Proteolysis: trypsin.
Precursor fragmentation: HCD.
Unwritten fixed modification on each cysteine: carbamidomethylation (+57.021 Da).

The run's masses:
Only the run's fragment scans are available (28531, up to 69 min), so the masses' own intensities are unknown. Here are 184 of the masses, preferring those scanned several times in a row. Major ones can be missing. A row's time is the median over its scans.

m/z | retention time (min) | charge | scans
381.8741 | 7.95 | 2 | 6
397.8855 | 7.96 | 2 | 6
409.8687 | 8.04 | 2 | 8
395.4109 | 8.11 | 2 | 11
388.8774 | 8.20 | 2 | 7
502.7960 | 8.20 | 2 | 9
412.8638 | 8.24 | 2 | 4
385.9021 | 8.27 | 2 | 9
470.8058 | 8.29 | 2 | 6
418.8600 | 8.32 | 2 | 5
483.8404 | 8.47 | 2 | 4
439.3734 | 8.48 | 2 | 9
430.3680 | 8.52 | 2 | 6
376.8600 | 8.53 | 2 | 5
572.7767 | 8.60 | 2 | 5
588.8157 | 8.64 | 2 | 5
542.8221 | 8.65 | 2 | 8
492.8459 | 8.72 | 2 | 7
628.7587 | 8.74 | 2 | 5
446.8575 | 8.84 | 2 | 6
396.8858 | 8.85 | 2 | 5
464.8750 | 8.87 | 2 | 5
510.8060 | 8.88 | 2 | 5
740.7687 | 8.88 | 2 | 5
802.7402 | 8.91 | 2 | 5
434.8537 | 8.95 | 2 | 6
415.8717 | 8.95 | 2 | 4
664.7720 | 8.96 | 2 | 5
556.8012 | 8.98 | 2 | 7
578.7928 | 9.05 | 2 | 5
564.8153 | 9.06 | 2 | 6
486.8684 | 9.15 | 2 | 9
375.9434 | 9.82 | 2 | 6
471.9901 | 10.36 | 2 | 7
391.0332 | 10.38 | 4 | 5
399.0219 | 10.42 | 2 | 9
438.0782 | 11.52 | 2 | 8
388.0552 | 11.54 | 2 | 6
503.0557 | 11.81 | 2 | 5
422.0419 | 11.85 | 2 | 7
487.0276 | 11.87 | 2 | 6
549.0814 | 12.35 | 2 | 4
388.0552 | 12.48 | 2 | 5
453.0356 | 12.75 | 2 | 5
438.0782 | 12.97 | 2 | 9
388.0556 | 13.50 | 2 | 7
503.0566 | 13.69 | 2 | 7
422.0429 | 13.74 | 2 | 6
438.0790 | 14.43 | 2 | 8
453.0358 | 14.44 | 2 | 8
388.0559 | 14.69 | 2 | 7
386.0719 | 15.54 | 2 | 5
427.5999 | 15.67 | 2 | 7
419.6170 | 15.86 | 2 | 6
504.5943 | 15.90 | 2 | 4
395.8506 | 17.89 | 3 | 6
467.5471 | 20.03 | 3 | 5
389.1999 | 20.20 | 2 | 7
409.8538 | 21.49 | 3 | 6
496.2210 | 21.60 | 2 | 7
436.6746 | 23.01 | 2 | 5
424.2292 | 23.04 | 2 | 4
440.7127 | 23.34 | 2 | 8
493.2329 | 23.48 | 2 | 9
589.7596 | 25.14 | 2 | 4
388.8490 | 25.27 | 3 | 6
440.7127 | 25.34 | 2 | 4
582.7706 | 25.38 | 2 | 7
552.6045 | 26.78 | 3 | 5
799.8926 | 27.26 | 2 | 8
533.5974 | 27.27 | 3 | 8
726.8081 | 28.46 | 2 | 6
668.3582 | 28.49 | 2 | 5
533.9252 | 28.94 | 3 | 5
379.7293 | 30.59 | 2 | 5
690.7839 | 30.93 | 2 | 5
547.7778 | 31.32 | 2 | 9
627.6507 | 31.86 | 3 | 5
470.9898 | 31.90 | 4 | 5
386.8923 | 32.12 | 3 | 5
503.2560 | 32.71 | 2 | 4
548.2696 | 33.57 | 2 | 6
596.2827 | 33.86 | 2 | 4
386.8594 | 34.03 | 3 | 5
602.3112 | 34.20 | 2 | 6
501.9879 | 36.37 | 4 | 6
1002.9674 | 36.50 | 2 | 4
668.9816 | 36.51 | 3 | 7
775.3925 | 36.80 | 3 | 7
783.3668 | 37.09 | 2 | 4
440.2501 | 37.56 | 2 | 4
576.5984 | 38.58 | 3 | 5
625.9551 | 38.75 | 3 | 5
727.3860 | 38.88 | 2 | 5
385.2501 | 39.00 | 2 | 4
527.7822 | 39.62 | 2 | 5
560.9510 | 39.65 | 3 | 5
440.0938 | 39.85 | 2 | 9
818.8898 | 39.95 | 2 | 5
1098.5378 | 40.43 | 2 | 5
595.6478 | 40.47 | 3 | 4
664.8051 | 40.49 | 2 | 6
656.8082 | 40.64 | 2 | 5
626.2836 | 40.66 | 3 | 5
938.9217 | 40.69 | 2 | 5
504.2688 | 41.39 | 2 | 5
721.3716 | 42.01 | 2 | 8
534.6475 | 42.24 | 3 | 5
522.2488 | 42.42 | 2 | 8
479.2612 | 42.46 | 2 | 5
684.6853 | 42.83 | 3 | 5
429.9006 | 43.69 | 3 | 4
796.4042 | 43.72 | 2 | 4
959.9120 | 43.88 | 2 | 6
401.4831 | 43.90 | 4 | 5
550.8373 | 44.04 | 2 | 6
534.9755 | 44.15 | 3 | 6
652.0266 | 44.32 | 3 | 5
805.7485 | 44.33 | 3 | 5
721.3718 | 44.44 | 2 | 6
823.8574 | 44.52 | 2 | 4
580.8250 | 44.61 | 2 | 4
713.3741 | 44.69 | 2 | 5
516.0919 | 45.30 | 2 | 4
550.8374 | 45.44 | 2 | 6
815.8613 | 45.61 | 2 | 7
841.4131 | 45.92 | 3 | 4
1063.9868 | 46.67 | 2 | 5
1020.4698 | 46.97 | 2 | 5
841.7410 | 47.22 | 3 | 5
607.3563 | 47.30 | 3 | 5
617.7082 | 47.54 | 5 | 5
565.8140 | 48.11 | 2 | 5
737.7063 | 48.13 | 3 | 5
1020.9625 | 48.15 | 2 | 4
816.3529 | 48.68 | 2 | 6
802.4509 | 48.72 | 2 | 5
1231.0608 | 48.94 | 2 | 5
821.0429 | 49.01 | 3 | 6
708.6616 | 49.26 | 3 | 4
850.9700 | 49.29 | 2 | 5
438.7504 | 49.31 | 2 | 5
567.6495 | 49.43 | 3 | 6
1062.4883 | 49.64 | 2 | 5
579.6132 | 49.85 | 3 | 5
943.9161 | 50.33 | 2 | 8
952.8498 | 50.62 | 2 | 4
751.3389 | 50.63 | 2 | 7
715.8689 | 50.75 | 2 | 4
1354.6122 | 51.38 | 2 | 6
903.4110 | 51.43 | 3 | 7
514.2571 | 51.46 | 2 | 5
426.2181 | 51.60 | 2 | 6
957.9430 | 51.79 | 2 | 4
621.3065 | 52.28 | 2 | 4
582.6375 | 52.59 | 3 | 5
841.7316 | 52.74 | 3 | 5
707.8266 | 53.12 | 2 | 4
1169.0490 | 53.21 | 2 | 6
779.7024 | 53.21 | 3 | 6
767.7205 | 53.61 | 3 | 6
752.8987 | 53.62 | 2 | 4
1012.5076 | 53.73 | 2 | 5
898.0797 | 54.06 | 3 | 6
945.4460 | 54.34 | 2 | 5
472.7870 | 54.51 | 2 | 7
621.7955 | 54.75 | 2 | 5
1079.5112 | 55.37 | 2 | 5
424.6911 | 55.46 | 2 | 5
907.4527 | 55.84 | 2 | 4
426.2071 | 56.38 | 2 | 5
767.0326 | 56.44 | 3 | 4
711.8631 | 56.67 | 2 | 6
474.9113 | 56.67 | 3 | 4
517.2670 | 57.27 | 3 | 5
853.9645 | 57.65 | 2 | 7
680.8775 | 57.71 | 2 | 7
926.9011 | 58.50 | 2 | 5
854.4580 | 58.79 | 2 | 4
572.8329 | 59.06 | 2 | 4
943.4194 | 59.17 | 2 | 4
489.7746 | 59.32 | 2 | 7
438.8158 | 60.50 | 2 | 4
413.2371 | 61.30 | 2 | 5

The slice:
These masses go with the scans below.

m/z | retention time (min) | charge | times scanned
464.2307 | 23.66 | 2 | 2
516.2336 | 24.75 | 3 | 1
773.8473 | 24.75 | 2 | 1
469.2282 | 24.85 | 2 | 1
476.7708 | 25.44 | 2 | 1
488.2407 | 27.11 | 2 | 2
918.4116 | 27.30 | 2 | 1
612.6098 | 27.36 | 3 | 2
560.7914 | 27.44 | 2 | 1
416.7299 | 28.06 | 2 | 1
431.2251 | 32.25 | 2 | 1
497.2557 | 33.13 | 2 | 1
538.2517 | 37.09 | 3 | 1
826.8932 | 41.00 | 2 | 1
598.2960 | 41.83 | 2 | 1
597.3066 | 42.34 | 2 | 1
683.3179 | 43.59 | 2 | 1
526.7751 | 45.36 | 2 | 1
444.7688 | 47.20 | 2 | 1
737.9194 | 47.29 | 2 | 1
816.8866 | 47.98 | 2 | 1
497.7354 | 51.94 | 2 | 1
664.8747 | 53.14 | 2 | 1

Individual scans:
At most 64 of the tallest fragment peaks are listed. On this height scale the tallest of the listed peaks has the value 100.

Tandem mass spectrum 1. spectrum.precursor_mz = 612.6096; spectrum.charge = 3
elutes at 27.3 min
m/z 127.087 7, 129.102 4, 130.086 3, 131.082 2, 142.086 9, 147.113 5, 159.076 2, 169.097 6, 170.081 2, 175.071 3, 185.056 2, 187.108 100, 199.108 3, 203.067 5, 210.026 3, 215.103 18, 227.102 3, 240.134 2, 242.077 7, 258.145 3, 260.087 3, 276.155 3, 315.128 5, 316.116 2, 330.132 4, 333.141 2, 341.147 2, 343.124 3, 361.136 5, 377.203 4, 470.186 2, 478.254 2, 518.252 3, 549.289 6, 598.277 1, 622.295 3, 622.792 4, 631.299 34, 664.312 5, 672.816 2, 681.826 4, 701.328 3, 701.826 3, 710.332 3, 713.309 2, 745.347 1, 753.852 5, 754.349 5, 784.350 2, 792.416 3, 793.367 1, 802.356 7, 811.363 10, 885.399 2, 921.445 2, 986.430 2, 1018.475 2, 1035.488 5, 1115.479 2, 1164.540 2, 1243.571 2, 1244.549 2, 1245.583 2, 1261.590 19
Possible sequences: {"DVDSGTPENEKDATTEK": 0.99}
Identified fragments: 187.108 (a2) | 631.299 (y11^2) | 1261.590 (y11) | 215.103 (b2) | 811.363 (y15^2) | 242.077 (internal DSG-H2O) | 802.356 (y15-H2O^2) | 549.289 (y5) | 1035.488 (y9) | 147.113 (y1) | 203.067 (internal DS) | 361.136 (internal DSGT) | 664.312 (y6) | 754.349 (y14^2 iso1) | 753.852 (y14^2) | 622.792 (y11-NH3^2) | 129.102 (y1-H2O) | 330.132 (b3) | 681.826 (y12^2) | 377.203 (y3) | 701.826 (y13-NH3^2) | 792.416 (y7) | 701.328 (y13-H2O^2) | 710.332 (y13^2) | 227.102 (internal PE) | 130.086 (y1-NH3) | 260.087 (internal DSG) | 258.145 (y2-H2O) | 175.071 (internal DS-CO) | 199.108 (internal TP) | 622.295 (y11-H2O^2) | 518.252 (y9^2) | 276.155 (y2) | 1164.540 (y10) | 672.816 (y12-H2O^2) | 921.445 (y8) | 341.147 (internal PEN) | 478.254 (y4) | 131.082 (internal GT-CO) | 470.186 (internal PENE) | 159.076 (internal GT) | 713.309 (internal PENEKD) | 1243.571 (y11-H2O) | 185.056 (internal DS-H2O) | 1018.475 (y9-NH3)

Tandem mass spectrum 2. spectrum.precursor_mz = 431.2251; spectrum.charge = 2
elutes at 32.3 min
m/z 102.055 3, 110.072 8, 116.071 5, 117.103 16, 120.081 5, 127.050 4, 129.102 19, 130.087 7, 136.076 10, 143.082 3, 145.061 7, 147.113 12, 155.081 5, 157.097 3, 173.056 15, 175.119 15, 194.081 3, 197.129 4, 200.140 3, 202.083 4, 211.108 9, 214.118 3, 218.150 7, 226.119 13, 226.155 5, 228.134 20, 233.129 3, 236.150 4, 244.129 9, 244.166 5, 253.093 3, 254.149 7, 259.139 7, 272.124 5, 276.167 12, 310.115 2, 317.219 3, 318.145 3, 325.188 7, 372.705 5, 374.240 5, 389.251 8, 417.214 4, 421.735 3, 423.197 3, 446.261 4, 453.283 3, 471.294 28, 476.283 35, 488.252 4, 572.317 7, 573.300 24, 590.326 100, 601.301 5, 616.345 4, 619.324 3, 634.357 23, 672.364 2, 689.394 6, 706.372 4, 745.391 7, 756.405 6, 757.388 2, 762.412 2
Possible sequences: {"DGVNSLTR": 0.99}
Identified fragments: 590.326 (y5) | 476.283 (y4) | 573.300 (y5-NH3) | 129.102 (internal GV-CO) | 175.119 (y1) | 173.056 (b2) | 276.167 (y2) | 244.129 (a3) | 389.251 (y3) | 145.061 (a2) | 572.317 (y5-H2O) | 259.139 (y2-NH3) | 689.394 (y6) | 272.124 (b3) | 202.083 (internal NS) | 157.097 (internal GV) | 214.118 (internal VN) | 672.364 (y6-NH3)
Likely co-fragmented peptide: VQYPGVAK, charge 2, m/z 431.25; its peaks: 147.113 (y1) | 218.150 (y2) | 228.134 (b2) | 317.219 (y3) | 374.240 (y4) | 471.294 (y5) | 488.252 (b4) | 634.357 (y6) | 762.412 (y7)

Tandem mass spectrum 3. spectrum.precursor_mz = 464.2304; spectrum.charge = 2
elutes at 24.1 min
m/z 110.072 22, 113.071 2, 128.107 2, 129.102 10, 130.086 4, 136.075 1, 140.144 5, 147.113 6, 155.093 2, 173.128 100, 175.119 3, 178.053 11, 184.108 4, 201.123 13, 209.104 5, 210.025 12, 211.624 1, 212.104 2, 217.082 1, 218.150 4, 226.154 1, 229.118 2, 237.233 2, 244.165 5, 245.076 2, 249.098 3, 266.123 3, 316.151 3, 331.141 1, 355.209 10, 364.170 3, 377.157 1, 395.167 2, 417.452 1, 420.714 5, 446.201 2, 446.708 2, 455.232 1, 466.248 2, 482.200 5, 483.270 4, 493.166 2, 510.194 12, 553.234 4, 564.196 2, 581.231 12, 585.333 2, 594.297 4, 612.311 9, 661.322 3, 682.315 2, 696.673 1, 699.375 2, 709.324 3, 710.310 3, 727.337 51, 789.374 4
Possible sequences: {"SLDEQHAK": 0.99}
Identified fragments: 173.128 (a2) | 727.337 (y6) | 110.072 (Imm-H) | 201.123 (b2) | 510.194 (internal DEQH) | 355.209 (y3) | 129.102 (y1-H2O) | 612.311 (y5) | 147.113 (y1) | 209.104 (internal HA) | 420.714 (y7^2) | 218.150 (y2) | 594.297 (y5-H2O) | 483.270 (y4) | 130.086 (y1-NH3) | 710.310 (b6) | 709.324 (y6-H2O) | 364.170 (y6^2) | 316.151 (b3) | 266.123 (internal QH) | 229.118 (internal LD) | 682.315 (a6) | 395.167 (internal EQH) | 245.076 (internal DE) | 217.082 (internal DE-CO) | 377.157 (internal EQH-H2O)

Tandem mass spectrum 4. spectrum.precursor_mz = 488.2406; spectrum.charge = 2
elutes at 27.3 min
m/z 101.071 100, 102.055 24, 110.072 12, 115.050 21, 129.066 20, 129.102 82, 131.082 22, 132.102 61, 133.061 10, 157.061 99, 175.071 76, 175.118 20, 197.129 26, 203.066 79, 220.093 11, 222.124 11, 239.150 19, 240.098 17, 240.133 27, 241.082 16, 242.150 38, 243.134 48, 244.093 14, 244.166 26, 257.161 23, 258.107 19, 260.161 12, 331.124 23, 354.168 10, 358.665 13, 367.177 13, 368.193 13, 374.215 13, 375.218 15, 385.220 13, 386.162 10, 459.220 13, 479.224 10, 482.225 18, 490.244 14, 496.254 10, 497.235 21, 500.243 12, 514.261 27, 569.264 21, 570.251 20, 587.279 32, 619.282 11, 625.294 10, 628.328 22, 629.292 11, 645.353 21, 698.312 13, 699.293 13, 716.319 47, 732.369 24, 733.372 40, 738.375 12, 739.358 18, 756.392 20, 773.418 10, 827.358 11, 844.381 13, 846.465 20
Possible sequences: {"SDQKQEQL": 0.99}
Identified fragments: 101.071 (Imm-Q) | 203.066 (b2) | 175.071 (a2) | 132.102 (y1) | 243.134 (y2-NH3) | 716.319 (b6) | 242.150 (y2-H2O) | 587.279 (b5) | 514.261 (internal QKQE) | 102.055 (Imm-E) | 331.124 (b3) | 628.328 (y5-NH3) | 569.264 (b5-H2O) | 645.353 (y5) | 570.251 (b5-NH3) | 756.392 (y6-NH3) | 699.293 (b6-NH3) | 459.220 (b4) | 358.665 (b6^2) | 698.312 (b6-H2O) | 385.220 (internal QKQ) | 844.381 (b7) | 500.243 (internal DQKQ) | 260.161 (y2) | 827.358 (b7-NH3) | 773.418 (y6)

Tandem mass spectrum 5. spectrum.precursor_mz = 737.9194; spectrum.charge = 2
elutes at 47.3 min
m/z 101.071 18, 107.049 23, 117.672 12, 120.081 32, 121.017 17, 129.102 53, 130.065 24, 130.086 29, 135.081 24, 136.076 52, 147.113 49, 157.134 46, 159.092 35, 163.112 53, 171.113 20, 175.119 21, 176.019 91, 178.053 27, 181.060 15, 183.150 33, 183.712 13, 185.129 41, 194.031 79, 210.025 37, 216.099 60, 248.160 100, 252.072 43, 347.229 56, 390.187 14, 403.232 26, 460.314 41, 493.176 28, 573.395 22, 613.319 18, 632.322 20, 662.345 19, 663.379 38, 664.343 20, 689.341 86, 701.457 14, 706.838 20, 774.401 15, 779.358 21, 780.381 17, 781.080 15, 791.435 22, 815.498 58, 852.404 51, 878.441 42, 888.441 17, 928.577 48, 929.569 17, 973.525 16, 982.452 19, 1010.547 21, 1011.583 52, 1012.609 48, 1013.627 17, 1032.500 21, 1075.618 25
Possible sequences: {"LASQM(+15.99)LNQLLVTK": 0.99}
Identified fragments: 248.160 (y2) | 815.498 (y7) | 347.229 (y3) | 129.102 (y1-H2O) | 147.113 (y1) | 928.577 (y8) | 157.134 (a2) | 460.314 (y4) | 185.129 (b2) | 130.086 (y1-NH3) | 1075.618 (y9) | 573.395 (y5) | 101.071 (Imm-Q) | 701.457 (y6)

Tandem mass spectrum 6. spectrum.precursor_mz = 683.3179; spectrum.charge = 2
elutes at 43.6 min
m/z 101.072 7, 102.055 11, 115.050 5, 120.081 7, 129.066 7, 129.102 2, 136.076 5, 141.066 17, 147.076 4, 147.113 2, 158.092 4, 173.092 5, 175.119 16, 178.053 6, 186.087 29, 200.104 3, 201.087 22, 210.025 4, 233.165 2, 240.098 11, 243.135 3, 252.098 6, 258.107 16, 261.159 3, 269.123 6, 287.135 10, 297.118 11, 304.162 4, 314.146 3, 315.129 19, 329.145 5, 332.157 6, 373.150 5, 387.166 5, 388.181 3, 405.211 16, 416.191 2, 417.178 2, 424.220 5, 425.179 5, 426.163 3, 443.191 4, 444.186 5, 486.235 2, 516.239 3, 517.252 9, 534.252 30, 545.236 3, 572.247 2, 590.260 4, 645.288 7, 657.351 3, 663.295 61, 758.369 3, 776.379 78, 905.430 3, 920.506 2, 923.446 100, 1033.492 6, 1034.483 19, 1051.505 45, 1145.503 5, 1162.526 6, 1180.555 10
Possible sequences: {"GGAEQFLEETER": 0.99}
Identified fragments: 923.446 (y7) | 776.379 (y6) | 663.295 (y5) | 1051.505 (y8) | 534.252 (y4) | 186.087 (b3) | 201.087 (internal AE) | 1034.483 (y8-NH3) | 315.129 (b4) | 175.119 (y1) | 405.211 (y3) | 258.107 (internal EQ) | 240.098 (internal EQ-H2O) | 102.055 (Imm-E) | 297.118 (b4-H2O) | 1180.555 (y9) | 287.135 (y2-NH3) | 517.252 (y8-H2O^2) | 120.081 (Imm-F) | 101.072 (Imm-Q) | 129.066 (internal GA) | 645.288 (y5-H2O) | 1033.492 (y8-H2O) | 425.179 (b5-H2O) | 329.145 (internal AEQ) | 115.050 (b2) | 173.092 (internal AE-CO) | 443.191 (b5) | 304.162 (y2) | 590.260 (b6) | 158.092 (a3) | 758.369 (y6-H2O) | 243.135 (internal LE) | 516.239 (y4-H2O) | 261.159 (internal FL) | 905.430 (y7-H2O) | 388.181 (y3-NH3) | 426.163 (b5-NH3) | 572.247 (b6-H2O) | 233.165 (internal FL-CO)

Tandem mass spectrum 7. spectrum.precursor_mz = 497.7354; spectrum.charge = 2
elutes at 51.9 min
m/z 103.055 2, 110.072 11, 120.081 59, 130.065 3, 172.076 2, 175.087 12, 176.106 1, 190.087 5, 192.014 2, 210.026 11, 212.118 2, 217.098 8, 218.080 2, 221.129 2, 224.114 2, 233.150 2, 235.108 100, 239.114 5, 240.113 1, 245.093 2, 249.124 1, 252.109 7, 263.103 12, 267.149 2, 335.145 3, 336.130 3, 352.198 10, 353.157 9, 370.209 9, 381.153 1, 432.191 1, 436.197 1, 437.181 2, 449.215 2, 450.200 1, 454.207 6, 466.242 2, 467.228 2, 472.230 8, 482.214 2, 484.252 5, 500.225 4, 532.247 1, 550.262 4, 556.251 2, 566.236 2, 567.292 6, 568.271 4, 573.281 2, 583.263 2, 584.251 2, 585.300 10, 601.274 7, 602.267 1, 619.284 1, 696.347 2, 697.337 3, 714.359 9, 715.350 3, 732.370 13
Possible sequences: {"DFFTNHTL": 0.99}
Identified fragments: 235.108 (a2) | 120.081 (Imm-F) | 732.370 (y6) | 263.103 (b2) | 110.072 (Imm-H) | 352.198 (y3-H2O) | 585.300 (y5) | 370.209 (y3) | 714.359 (y6-H2O) | 353.157 (internal TNH) | 252.109 (internal NH) | 567.292 (y5-H2O) | 454.207 (internal TNHT) | 239.114 (internal HT) | 484.252 (y4) | 500.225 (internal FTNH) | 568.271 (y5-NH3) | 335.145 (internal TNH-H2O) | 245.093 (b2-H2O) | 466.242 (y4-H2O) | 233.150 (y2) | 224.114 (internal NH-CO) | 221.129 (internal FT-CO) | 467.228 (y4-NH3) | 249.124 (internal FT) | 432.191 (b7^2)

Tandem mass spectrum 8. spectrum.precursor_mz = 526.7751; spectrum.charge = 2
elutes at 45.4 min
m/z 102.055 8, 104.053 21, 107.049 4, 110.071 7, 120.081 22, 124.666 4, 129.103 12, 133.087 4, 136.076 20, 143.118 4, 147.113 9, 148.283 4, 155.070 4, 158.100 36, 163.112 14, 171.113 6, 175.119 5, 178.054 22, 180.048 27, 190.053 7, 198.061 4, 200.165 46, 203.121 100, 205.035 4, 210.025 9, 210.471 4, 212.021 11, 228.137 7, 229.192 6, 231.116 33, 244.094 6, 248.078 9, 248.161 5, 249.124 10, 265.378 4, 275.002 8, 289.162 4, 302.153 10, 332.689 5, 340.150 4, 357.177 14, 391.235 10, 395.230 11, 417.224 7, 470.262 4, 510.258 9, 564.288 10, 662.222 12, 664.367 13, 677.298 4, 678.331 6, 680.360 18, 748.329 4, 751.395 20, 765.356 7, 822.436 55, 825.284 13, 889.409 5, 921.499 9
Possible sequences: {"MVAAGLDFTK": 0.99}
Identified fragments: 203.121 (a2) | 822.436 (y8) | 231.116 (b2) | 120.081 (Imm-F) | 104.053 (Imm-M) | 751.395 (y7) | 680.360 (y6) | 357.177 (internal AGLD) | 129.103 (y1-H2O) | 395.230 (y3) | 249.124 (internal FT) | 302.153 (b3) | 510.258 (y4) | 147.113 (y1) | 921.499 (y9) | 171.113 (internal VA) | 248.161 (y2) | 143.118 (internal VA-CO)

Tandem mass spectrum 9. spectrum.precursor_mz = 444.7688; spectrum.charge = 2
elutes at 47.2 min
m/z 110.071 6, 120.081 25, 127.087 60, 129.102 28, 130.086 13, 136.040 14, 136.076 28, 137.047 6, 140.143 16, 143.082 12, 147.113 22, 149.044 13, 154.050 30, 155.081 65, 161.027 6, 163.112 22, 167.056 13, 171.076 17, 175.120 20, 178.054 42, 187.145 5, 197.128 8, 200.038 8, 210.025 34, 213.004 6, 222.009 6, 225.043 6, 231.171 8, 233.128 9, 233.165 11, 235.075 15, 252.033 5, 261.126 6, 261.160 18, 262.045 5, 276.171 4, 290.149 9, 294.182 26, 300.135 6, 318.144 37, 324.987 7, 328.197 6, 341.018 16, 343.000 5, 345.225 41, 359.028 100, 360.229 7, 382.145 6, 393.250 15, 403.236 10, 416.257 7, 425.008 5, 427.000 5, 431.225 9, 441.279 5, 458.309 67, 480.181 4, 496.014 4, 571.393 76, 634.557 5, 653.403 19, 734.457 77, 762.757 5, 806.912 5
Possible sequences: {"GPYLLGIR": 0.99}
Identified fragments: 734.457 (y6) | 571.393 (y5) | 458.309 (y4) | 155.081 (b2) | 127.087 (a2) | 345.225 (y3) | 318.144 (b3) | 136.076 (Imm-Y) | 175.120 (y1) | 403.236 (a4) | 431.225 (b4) | 290.149 (a3) | 416.257 (y7^2) | 328.197 (y3-NH3) | 300.135 (b3-H2O) | 441.279 (y4-NH3)

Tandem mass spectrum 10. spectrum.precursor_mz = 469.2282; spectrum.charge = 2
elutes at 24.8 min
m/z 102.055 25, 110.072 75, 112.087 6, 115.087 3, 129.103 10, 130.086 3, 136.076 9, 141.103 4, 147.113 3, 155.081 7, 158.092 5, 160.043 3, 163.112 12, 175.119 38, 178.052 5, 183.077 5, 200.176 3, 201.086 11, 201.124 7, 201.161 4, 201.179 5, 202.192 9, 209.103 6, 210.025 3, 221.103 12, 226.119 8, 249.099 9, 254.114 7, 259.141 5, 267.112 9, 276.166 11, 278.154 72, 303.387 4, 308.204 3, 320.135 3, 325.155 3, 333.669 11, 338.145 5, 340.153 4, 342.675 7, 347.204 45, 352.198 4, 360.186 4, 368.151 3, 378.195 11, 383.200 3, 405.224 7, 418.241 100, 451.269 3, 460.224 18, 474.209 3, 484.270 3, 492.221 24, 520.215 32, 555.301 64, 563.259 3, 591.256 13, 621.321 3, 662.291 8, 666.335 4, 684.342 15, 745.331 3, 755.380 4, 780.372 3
Possible sequences: {"(-17.03)-QAAEHAATR": 0.99}
Identified fragments: 418.241 (y4) | 110.072 (Imm-H) | 278.154 (y5^2) | 555.301 (y5) | 347.204 (y3) | 175.119 (y1) | 520.215 (b5) | 102.055 (Imm-E) | 492.221 (a5) | 460.224 (precursor-H2O^2) | 684.342 (y6) | 591.256 (b6) | 378.195 (y7^2) | 276.166 (y2) | 333.669 (y6-H2O^2) | 201.086 (internal AE) | 662.291 (b7) | 226.119 (a3) | 342.675 (y6^2) | 254.114 (b3) | 155.081 (a2) | 209.103 (internal HA) | 112.087 (Imm-R-NH3) | 158.092 (y1-NH3) | 259.141 (y2-NH3) | 183.077 (b2) | 338.145 (internal AEH) | 666.335 (y6-H2O) | 755.380 (y7) | 745.331 (b8-H2O) | 563.259 (a6) | 320.135 (internal AEH-H2O)

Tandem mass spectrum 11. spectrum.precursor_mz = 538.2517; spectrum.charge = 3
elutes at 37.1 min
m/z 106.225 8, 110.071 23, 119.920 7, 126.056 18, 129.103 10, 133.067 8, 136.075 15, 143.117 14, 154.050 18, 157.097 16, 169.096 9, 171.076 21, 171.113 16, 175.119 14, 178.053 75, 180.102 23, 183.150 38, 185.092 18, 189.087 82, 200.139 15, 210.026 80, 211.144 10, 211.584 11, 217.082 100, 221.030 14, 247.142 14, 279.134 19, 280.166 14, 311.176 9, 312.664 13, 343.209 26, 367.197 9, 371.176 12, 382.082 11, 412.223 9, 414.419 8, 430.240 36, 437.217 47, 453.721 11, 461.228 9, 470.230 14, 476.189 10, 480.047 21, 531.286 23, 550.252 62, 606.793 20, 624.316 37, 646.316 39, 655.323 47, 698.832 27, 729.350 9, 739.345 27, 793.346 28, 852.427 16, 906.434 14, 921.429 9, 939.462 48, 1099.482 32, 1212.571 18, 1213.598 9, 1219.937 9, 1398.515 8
Possible sequences: {"SESPLCSLDGHSPAR": 0.99}
Identified fragments: 217.082 (b2) | 189.087 (a2) | 550.252 (y10^2) | 939.462 (y9) | 655.323 (y12^2) | 437.217 (y12^3) | 646.316 (y12-H2O^2) | 183.150 (internal PL-CO) | 624.316 (y6) | 430.240 (y4) | 1099.482 (y10) | 698.832 (y13^2) | 739.345 (y7) | 343.209 (y3) | 110.071 (Imm-H) | 606.793 (y11^2) | 185.092 (internal SP) | 1212.571 (y11) | 852.427 (y8) | 157.097 (internal SP-CO) | 175.119 (y1) | 470.230 (y9^2) | 312.664 (y6^2) | 371.176 (internal PLC) | 211.144 (internal PL) | 169.096 (internal PA) | 461.228 (y9-H2O^2) | 412.223 (y4-H2O)

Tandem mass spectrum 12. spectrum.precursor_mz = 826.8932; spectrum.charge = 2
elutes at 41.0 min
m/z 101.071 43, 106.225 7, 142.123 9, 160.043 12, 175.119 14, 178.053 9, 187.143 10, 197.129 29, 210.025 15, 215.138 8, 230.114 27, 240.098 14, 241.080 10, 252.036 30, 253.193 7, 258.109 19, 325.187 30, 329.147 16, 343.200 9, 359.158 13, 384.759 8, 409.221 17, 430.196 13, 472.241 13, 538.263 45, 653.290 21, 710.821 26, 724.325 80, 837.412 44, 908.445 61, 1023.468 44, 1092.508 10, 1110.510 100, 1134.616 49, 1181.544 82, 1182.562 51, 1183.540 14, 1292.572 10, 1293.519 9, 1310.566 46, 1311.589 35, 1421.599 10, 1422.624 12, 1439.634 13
Possible sequences: {"LTQEASDAIADEYAR": 0.99}
Identified fragments: 1110.510 (y10) | 1181.544 (y11) | 724.325 (y6) | 908.445 (y8) | 538.263 (y4) | 1023.468 (y9) | 837.412 (y7) | 101.071 (Imm-Q) | 325.187 (b3-H2O) | 197.129 (b2-H2O) | 230.114 (internal TQ) | 710.821 (y13-H2O^2) | 653.290 (y5) | 258.109 (internal QE) | 409.221 (y3) | 329.147 (internal QEA) | 240.098 (internal QE-H2O) | 175.119 (y1) | 359.158 (internal TQE) | 472.241 (b4) | 430.196 (internal TQEA) | 1421.599 (y13-NH3) | 187.143 (a2) | 1292.572 (y12-H2O) | 1092.508 (y10-H2O) | 343.200 (b3) | 215.138 (b2)

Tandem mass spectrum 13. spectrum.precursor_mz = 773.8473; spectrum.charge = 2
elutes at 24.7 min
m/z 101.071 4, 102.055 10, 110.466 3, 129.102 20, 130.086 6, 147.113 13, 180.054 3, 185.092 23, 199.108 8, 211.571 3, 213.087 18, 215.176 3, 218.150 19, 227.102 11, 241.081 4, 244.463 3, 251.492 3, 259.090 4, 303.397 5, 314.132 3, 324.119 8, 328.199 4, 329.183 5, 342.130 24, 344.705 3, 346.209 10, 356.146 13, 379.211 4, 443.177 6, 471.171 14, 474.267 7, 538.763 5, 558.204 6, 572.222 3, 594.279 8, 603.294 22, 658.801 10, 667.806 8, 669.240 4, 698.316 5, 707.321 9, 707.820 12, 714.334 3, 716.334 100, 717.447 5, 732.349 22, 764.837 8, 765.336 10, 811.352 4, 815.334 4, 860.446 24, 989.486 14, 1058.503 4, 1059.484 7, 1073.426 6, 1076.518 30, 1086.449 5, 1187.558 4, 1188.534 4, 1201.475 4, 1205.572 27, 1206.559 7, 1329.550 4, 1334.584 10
Possible sequences: {"DPEESEKEEQQAK": 0.99}
Identified fragments: 716.334 (y12^2) | 1076.518 (y9) | 1205.572 (y10) | 860.446 (y7) | 342.130 (b3) | 185.092 (a2) | 732.349 (y6) | 129.102 (y1-H2O) | 218.150 (y2) | 213.087 (b2) | 471.171 (b4) | 989.486 (y8) | 147.113 (y1) | 356.146 (internal PEE) | 707.820 (y12-NH3^2) | 227.102 (internal PE) | 765.336 (precursor-NH3^2) | 346.209 (y3) | 658.801 (y11-H2O^2) | 102.055 (Imm-E) | 707.321 (y12-H2O^2) | 199.108 (internal PE-CO) | 594.279 (y10-H2O^2) | 764.837 (precursor-H2O^2) | 667.806 (y11^2) | 324.119 (b3-H2O) | 474.267 (y4) | 1059.484 (y9-NH3) | 130.086 (y1-NH3) | 443.177 (a4) | 1073.426 (b9) | 558.204 (b5) | 329.183 (y3-NH3) | 538.763 (y9^2) | 669.240 (b6-H2O) | 1187.558 (y10-H2O) | 259.090 (internal EE) | 241.081 (internal EE-H2O) | 101.071 (Imm-Q) | 1329.550 (b11) | 328.199 (y3-H2O) | 1188.534 (y10-NH3) | 1058.503 (y9-H2O) | 815.334 (b7) | 1201.475 (b10) | 714.334 (y6-H2O) | 314.132 (a3) | 572.222 (internal PEESE)

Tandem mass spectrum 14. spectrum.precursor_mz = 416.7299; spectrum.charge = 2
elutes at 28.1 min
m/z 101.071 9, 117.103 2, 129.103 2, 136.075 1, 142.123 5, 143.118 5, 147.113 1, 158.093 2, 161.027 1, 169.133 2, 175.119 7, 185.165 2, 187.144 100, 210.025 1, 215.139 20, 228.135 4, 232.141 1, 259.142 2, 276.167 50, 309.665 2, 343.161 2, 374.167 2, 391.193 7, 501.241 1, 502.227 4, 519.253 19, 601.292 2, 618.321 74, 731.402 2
Possible sequences: {"TLVQESR": 0.99}
Identified fragments: 187.144 (a2) | 618.321 (y5) | 215.139 (b2) | 519.253 (y4) | 101.071 (Imm-Q) | 391.193 (y3) | 175.119 (y1) | 502.227 (y4-NH3) | 228.135 (internal VQ) | 374.167 (y3-NH3) | 601.292 (y5-NH3) | 158.093 (y1-NH3) | 731.402 (y6) | 309.665 (y5^2) | 501.241 (y4-H2O)

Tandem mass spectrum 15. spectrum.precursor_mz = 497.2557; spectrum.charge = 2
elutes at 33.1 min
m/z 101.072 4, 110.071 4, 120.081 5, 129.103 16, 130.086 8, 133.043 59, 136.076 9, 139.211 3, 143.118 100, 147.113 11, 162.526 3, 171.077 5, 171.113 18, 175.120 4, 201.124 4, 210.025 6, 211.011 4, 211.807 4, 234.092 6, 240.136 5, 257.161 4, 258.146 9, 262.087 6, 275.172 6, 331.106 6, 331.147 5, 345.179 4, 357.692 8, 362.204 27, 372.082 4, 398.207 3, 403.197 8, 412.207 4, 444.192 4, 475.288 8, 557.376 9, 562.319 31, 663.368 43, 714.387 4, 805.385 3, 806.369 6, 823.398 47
Possible sequences: {"GLCTSLSQK": 0.99}
Identified fragments: 143.118 (a2) | 133.043 (Imm-C(cam)) | 823.398 (y7) | 663.368 (y6) | 562.319 (y5) | 362.204 (y3) | 171.113 (b2) | 129.103 (y1-H2O) | 147.113 (y1) | 258.146 (y2-NH3) | 475.288 (y4) | 130.086 (y1-NH3) | 403.197 (y7-H2O^2) | 806.369 (y7-NH3) | 262.087 (internal CT) | 234.092 (internal CT-CO) | 275.172 (y2) | 331.147 (b3) | 201.124 (internal SL) | 257.161 (y2-H2O) | 101.072 (Imm-Q) | 412.207 (y7^2) | 345.179 (y3-NH3) | 805.385 (y7-H2O)

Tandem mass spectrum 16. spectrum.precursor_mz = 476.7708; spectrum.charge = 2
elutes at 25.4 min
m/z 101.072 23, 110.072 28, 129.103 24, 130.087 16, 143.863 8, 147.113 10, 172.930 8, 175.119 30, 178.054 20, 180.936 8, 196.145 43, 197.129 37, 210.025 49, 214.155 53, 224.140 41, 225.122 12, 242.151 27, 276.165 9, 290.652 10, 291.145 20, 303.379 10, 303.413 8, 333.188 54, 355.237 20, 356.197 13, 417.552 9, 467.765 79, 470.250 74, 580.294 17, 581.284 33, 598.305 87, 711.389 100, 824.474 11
Possible sequences: {"QLIQHGTR": 0.99}
Identified fragments: 711.389 (y6) | 598.305 (y5) | 467.765 (precursor-H2O^2) | 470.250 (y4) | 333.188 (y3) | 214.155 (a2) | 224.140 (b2-H2O) | 581.284 (y5-NH3) | 175.119 (y1) | 110.072 (Imm-H) | 242.151 (b2) | 101.072 (a1) | 355.237 (b3) | 291.145 (y5-NH3^2) | 580.294 (y5-H2O) | 356.197 (y6^2) | 225.122 (b2-NH3) | 824.474 (y7) | 290.652 (y5-H2O^2) | 276.165 (y2)

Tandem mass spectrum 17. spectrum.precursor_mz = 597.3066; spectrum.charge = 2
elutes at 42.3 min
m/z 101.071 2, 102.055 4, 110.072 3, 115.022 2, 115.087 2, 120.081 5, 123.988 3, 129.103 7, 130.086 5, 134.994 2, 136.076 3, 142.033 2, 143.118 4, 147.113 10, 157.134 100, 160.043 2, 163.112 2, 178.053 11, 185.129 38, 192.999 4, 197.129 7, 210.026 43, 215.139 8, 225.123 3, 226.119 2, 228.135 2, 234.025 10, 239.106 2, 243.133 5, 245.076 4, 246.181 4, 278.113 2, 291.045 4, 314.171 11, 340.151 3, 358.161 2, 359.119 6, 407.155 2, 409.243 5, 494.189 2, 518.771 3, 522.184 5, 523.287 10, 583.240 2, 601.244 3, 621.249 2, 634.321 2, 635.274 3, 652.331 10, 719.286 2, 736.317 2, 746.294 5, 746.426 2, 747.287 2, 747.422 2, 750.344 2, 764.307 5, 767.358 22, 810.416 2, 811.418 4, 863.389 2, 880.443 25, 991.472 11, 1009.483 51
Possible sequences: {"ALELDENYVK": 0.70, "AIELDENYVK": 0.30}
Mass alone cannot separate the I and L versions.
Identified fragments for the first candidate: 157.134 (a2) | 1009.483 (y8) | 185.129 (b2) | 880.443 (y7) | 767.358 (y6) | 991.472 (y8-H2O) | 314.171 (b3) | 147.113 (y1) | 652.331 (y5) | 523.287 (y4) | 215.139 (internal LE-CO) | 129.103 (y1-H2O) | 359.119 (internal DEN) | 522.184 (internal DENY) | 130.086 (y1-NH3) | 243.133 (internal LE) | 409.243 (y3) | 246.181 (y2) | 102.055 (Imm-E) | 245.076 (internal DE) | 340.151 (internal ELD-H2O) | 136.076 (Imm-Y) | 225.123 (internal LE-H2O) | 634.321 (y5-H2O) | 407.155 (internal ENY) | 278.113 (internal NY) | 358.161 (internal ELD)

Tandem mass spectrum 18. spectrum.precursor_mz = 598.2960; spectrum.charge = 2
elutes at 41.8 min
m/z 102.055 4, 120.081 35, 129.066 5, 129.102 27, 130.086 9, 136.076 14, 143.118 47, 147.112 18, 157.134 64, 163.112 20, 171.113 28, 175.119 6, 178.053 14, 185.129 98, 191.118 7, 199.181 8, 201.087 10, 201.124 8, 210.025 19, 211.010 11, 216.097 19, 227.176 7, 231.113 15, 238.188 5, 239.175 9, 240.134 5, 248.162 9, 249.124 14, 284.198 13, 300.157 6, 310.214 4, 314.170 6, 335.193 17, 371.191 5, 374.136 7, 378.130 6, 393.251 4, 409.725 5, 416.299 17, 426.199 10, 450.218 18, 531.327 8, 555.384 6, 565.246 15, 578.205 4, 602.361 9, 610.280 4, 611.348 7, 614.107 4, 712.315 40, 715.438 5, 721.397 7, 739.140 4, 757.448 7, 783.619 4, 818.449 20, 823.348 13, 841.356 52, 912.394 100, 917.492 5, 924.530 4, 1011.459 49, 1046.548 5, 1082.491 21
Possible sequences: {"LAVAEFDDSTK": 0.99}
Identified fragments: 912.394 (y8) | 185.129 (b2) | 157.134 (a2) | 841.356 (y7) | 1011.459 (y9) | 143.118 (internal AV-CO) | 712.315 (y6) | 120.081 (Imm-F) | 171.113 (internal AV) | 129.102 (y1-H2O) | 1082.491 (y10) | 147.112 (y1) | 450.218 (y4) | 335.193 (y3) | 565.246 (y5) | 823.348 (y7-H2O) | 284.198 (b3) | 201.087 (internal AE) | 130.086 (y1-NH3) | 248.162 (y2) | 300.157 (internal VAE) | 378.130 (internal FDD) | 371.191 (internal AVAE) | 102.055 (Imm-E)

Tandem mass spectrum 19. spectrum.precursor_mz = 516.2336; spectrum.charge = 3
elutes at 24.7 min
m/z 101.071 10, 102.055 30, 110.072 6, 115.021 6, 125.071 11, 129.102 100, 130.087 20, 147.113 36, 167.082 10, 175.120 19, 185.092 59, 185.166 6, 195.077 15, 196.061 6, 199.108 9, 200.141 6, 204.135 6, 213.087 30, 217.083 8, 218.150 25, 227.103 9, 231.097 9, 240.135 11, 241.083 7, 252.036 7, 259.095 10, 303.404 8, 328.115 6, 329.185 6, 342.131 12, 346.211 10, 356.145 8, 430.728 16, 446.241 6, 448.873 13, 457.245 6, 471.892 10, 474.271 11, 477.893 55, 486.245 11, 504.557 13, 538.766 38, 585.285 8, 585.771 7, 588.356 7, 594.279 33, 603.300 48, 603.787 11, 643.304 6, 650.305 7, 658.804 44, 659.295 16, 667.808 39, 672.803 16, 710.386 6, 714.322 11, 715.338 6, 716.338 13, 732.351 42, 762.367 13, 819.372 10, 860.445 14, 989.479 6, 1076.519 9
Same neutral mass as scan 13, at another charge and at about the same time. The peaks in common include that scan's y4, y6, y7, y8, y9, y9^2, y11^2 and y12^2.
Possible sequences: {"DPEESEKEEQQAK": 0.99}
Identified fragments: 129.102 (y1-H2O) | 185.092 (a2) | 477.893 (y12^3) | 603.300 (y5) | 658.804 (y11-H2O^2) | 732.351 (y6) | 667.808 (y11^2) | 538.766 (y9^2) | 147.113 (y1) | 594.279 (y10-H2O^2) | 102.055 (Imm-E) | 213.087 (b2) | 218.150 (y2) | 130.087 (y1-NH3) | 430.728 (y7^2) | 659.295 (y11-NH3^2) | 195.077 (b2-H2O) | 860.445 (y7) | 716.338 (y12^2) | 342.131 (b3) | 474.271 (y4) | 486.245 (y8-H2O^2) | 259.095 (internal EE) | 346.211 (y3) | 101.071 (Imm-Q) | 1076.519 (y9) | 227.103 (internal PE) | 199.108 (internal PE-CO) | 231.097 (internal EE-CO) | 217.083 (internal ES) | 356.145 (internal PEE) | 241.083 (internal EE-H2O) | 989.479 (y8) | 457.245 (y4-NH3) | 329.185 (y3-NH3) | 715.338 (y6-NH3) | 200.141 (y2-H2O)

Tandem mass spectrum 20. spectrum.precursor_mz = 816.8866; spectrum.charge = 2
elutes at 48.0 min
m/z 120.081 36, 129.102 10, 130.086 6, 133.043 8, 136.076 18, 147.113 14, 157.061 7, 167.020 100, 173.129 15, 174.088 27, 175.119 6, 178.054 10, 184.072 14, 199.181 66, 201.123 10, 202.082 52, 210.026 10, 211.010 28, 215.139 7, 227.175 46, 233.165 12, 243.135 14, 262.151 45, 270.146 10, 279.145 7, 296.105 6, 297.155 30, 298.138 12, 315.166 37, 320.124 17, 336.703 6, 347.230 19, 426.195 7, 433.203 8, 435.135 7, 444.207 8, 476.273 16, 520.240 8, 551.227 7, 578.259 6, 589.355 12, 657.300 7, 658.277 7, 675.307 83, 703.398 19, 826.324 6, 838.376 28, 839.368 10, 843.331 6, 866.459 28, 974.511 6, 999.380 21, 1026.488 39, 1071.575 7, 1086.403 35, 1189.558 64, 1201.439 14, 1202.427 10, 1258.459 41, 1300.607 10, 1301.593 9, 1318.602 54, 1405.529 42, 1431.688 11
Possible sequences: {"NSIEYCYNLESLK": 0.90}
Identified fragments: 1189.558 (y9) | 1318.602 (y10) | 202.082 (b2) | 1026.488 (y8) | 315.166 (b3) | 297.155 (b3-H2O) | 866.459 (y7) | 174.088 (a2) | 703.398 (y6) | 347.230 (y3) | 136.076 (Imm-Y) | 476.273 (y4) | 184.072 (b2-H2O) | 147.113 (y1) | 589.355 (y5) | 298.138 (b3-NH3) | 1431.688 (y11) | 129.102 (y1-H2O) | 133.043 (Imm-C(cam)) | 444.207 (b4) | 520.240 (internal YNLE) | 551.227 (internal CYNL) | 426.195 (b4-H2O) | 130.086 (y1-NH3)

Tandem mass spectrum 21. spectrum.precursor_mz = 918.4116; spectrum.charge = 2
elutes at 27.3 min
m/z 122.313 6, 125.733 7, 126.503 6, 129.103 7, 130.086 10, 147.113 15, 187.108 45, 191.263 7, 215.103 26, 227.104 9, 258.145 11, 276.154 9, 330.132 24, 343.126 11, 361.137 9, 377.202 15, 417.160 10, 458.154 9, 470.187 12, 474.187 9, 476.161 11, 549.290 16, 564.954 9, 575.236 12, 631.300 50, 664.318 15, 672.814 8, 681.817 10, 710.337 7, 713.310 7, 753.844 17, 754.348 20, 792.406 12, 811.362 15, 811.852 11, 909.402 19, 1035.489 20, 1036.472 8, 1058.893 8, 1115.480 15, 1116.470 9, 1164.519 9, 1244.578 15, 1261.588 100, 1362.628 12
Same neutral mass as scan 1, in a different charge state and at about the same time. Recurring here: scan 1's y9, y10, y11, y11^2, y12^2, y13^2, y14^2 and y15^2.
Possible sequences: {"DVDSGTPENEKDATTEK": 0.99}
Identified fragments: 1261.588 (y11) | 631.300 (y11^2) | 187.108 (a2) | 215.103 (b2) | 330.132 (b3) | 754.348 (y14^2 iso1) | 1035.489 (y9) | 909.402 (precursor-H2O^2) | 753.844 (y14^2) | 549.290 (y5) | 377.202 (y3) | 1244.578 (y11-NH3) | 147.113 (y1) | 811.362 (y15^2) | 664.318 (y6) | 575.236 (b6) | 1362.628 (y12) | 470.187 (internal PENE) | 792.406 (y7) | 258.145 (y2-H2O) | 681.817 (y12^2) | 130.086 (y1-NH3) | 417.160 (b4) | 1164.519 (y10) | 227.104 (internal PE) | 276.154 (y2) | 474.187 (b5) | 361.137 (internal DSGT) | 672.814 (y12-H2O^2) | 129.103 (y1-H2O) | 710.337 (y13^2) | 713.310 (internal PENEKD)

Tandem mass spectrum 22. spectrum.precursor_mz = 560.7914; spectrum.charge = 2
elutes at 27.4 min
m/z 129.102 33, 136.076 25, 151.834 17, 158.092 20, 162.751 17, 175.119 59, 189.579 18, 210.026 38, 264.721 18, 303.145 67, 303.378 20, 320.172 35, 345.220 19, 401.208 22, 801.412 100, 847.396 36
Possible sequences: {"YRPETEAVR": 0.98}
Identified fragments: 801.412 (y7) | 303.145 (b2-NH3) | 175.119 (y1) | 847.396 (b7) | 320.172 (b2) | 136.076 (Imm-Y) | 401.208 (y7^2) | 158.092 (y1-NH3) | 345.220 (y3)

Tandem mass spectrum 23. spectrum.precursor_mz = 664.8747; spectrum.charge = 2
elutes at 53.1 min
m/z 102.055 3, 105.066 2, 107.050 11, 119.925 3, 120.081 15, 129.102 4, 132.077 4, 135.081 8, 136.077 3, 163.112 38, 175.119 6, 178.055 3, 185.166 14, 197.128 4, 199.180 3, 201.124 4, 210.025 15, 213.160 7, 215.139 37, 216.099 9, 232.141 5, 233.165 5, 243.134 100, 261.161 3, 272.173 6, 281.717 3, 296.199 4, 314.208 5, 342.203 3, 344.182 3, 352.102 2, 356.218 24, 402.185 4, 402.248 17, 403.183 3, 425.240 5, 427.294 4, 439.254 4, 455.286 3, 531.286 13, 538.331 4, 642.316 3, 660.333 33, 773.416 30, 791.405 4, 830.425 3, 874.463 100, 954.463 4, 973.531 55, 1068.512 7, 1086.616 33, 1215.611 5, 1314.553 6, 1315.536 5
Possible sequences: {"LEIVTIEEGLGR": 0.99}
Identified fragments: 243.134 (b2) | 874.463 (y8) | 973.531 (y9) | 215.139 (a2) | 1086.616 (y10) | 660.333 (y6) | 773.416 (y7) | 356.218 (b3) | 402.248 (y4) | 185.166 (internal IV-CO) | 531.286 (y5) | 213.160 (internal IV) | 175.119 (y1) | 314.208 (internal IVT) | 232.141 (y2) | 296.199 (internal IVT-H2O) | 427.294 (a4) | 201.124 (internal VT) | 344.182 (internal TIE) | 102.055 (Imm-E) | 342.203 (internal EIV) | 455.286 (b4) | 642.316 (y6-H2O)

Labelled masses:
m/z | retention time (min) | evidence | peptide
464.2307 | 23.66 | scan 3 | SLDEQHAK
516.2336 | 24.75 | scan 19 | DPEESEKEEQQAK
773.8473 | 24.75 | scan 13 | DPEESEKEEQQAK
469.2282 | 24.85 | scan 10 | (-17.03)-QAAEHAATR
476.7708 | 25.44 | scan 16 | QLIQHGTR
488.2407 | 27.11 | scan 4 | SDQKQEQL
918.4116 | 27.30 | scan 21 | DVDSGTPENEKDATTEK
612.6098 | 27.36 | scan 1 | DVDSGTPENEKDATTEK
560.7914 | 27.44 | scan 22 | YRPETEAVR
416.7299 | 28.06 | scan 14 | TLVQESR
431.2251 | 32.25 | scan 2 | DGVNSLTR
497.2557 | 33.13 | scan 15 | GLCTSLSQK
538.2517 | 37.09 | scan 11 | SESPLCSLDGHSPAR
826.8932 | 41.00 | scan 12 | LTQEASDAIADEYAR
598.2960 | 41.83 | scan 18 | LAVAEFDDSTK
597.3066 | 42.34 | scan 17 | ALELDENYVK (I or L uncertain)
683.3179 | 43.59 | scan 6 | GGAEQFLEETER
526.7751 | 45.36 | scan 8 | MVAAGLDFTK
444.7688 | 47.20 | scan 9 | GPYLLGIR
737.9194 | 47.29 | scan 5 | LASQM(+15.99)LNQLLVTK
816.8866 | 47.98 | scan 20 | NSIEYCYNLESLK
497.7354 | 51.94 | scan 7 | DFFTNHTL
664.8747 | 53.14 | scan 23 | LEIVTIEEGLGR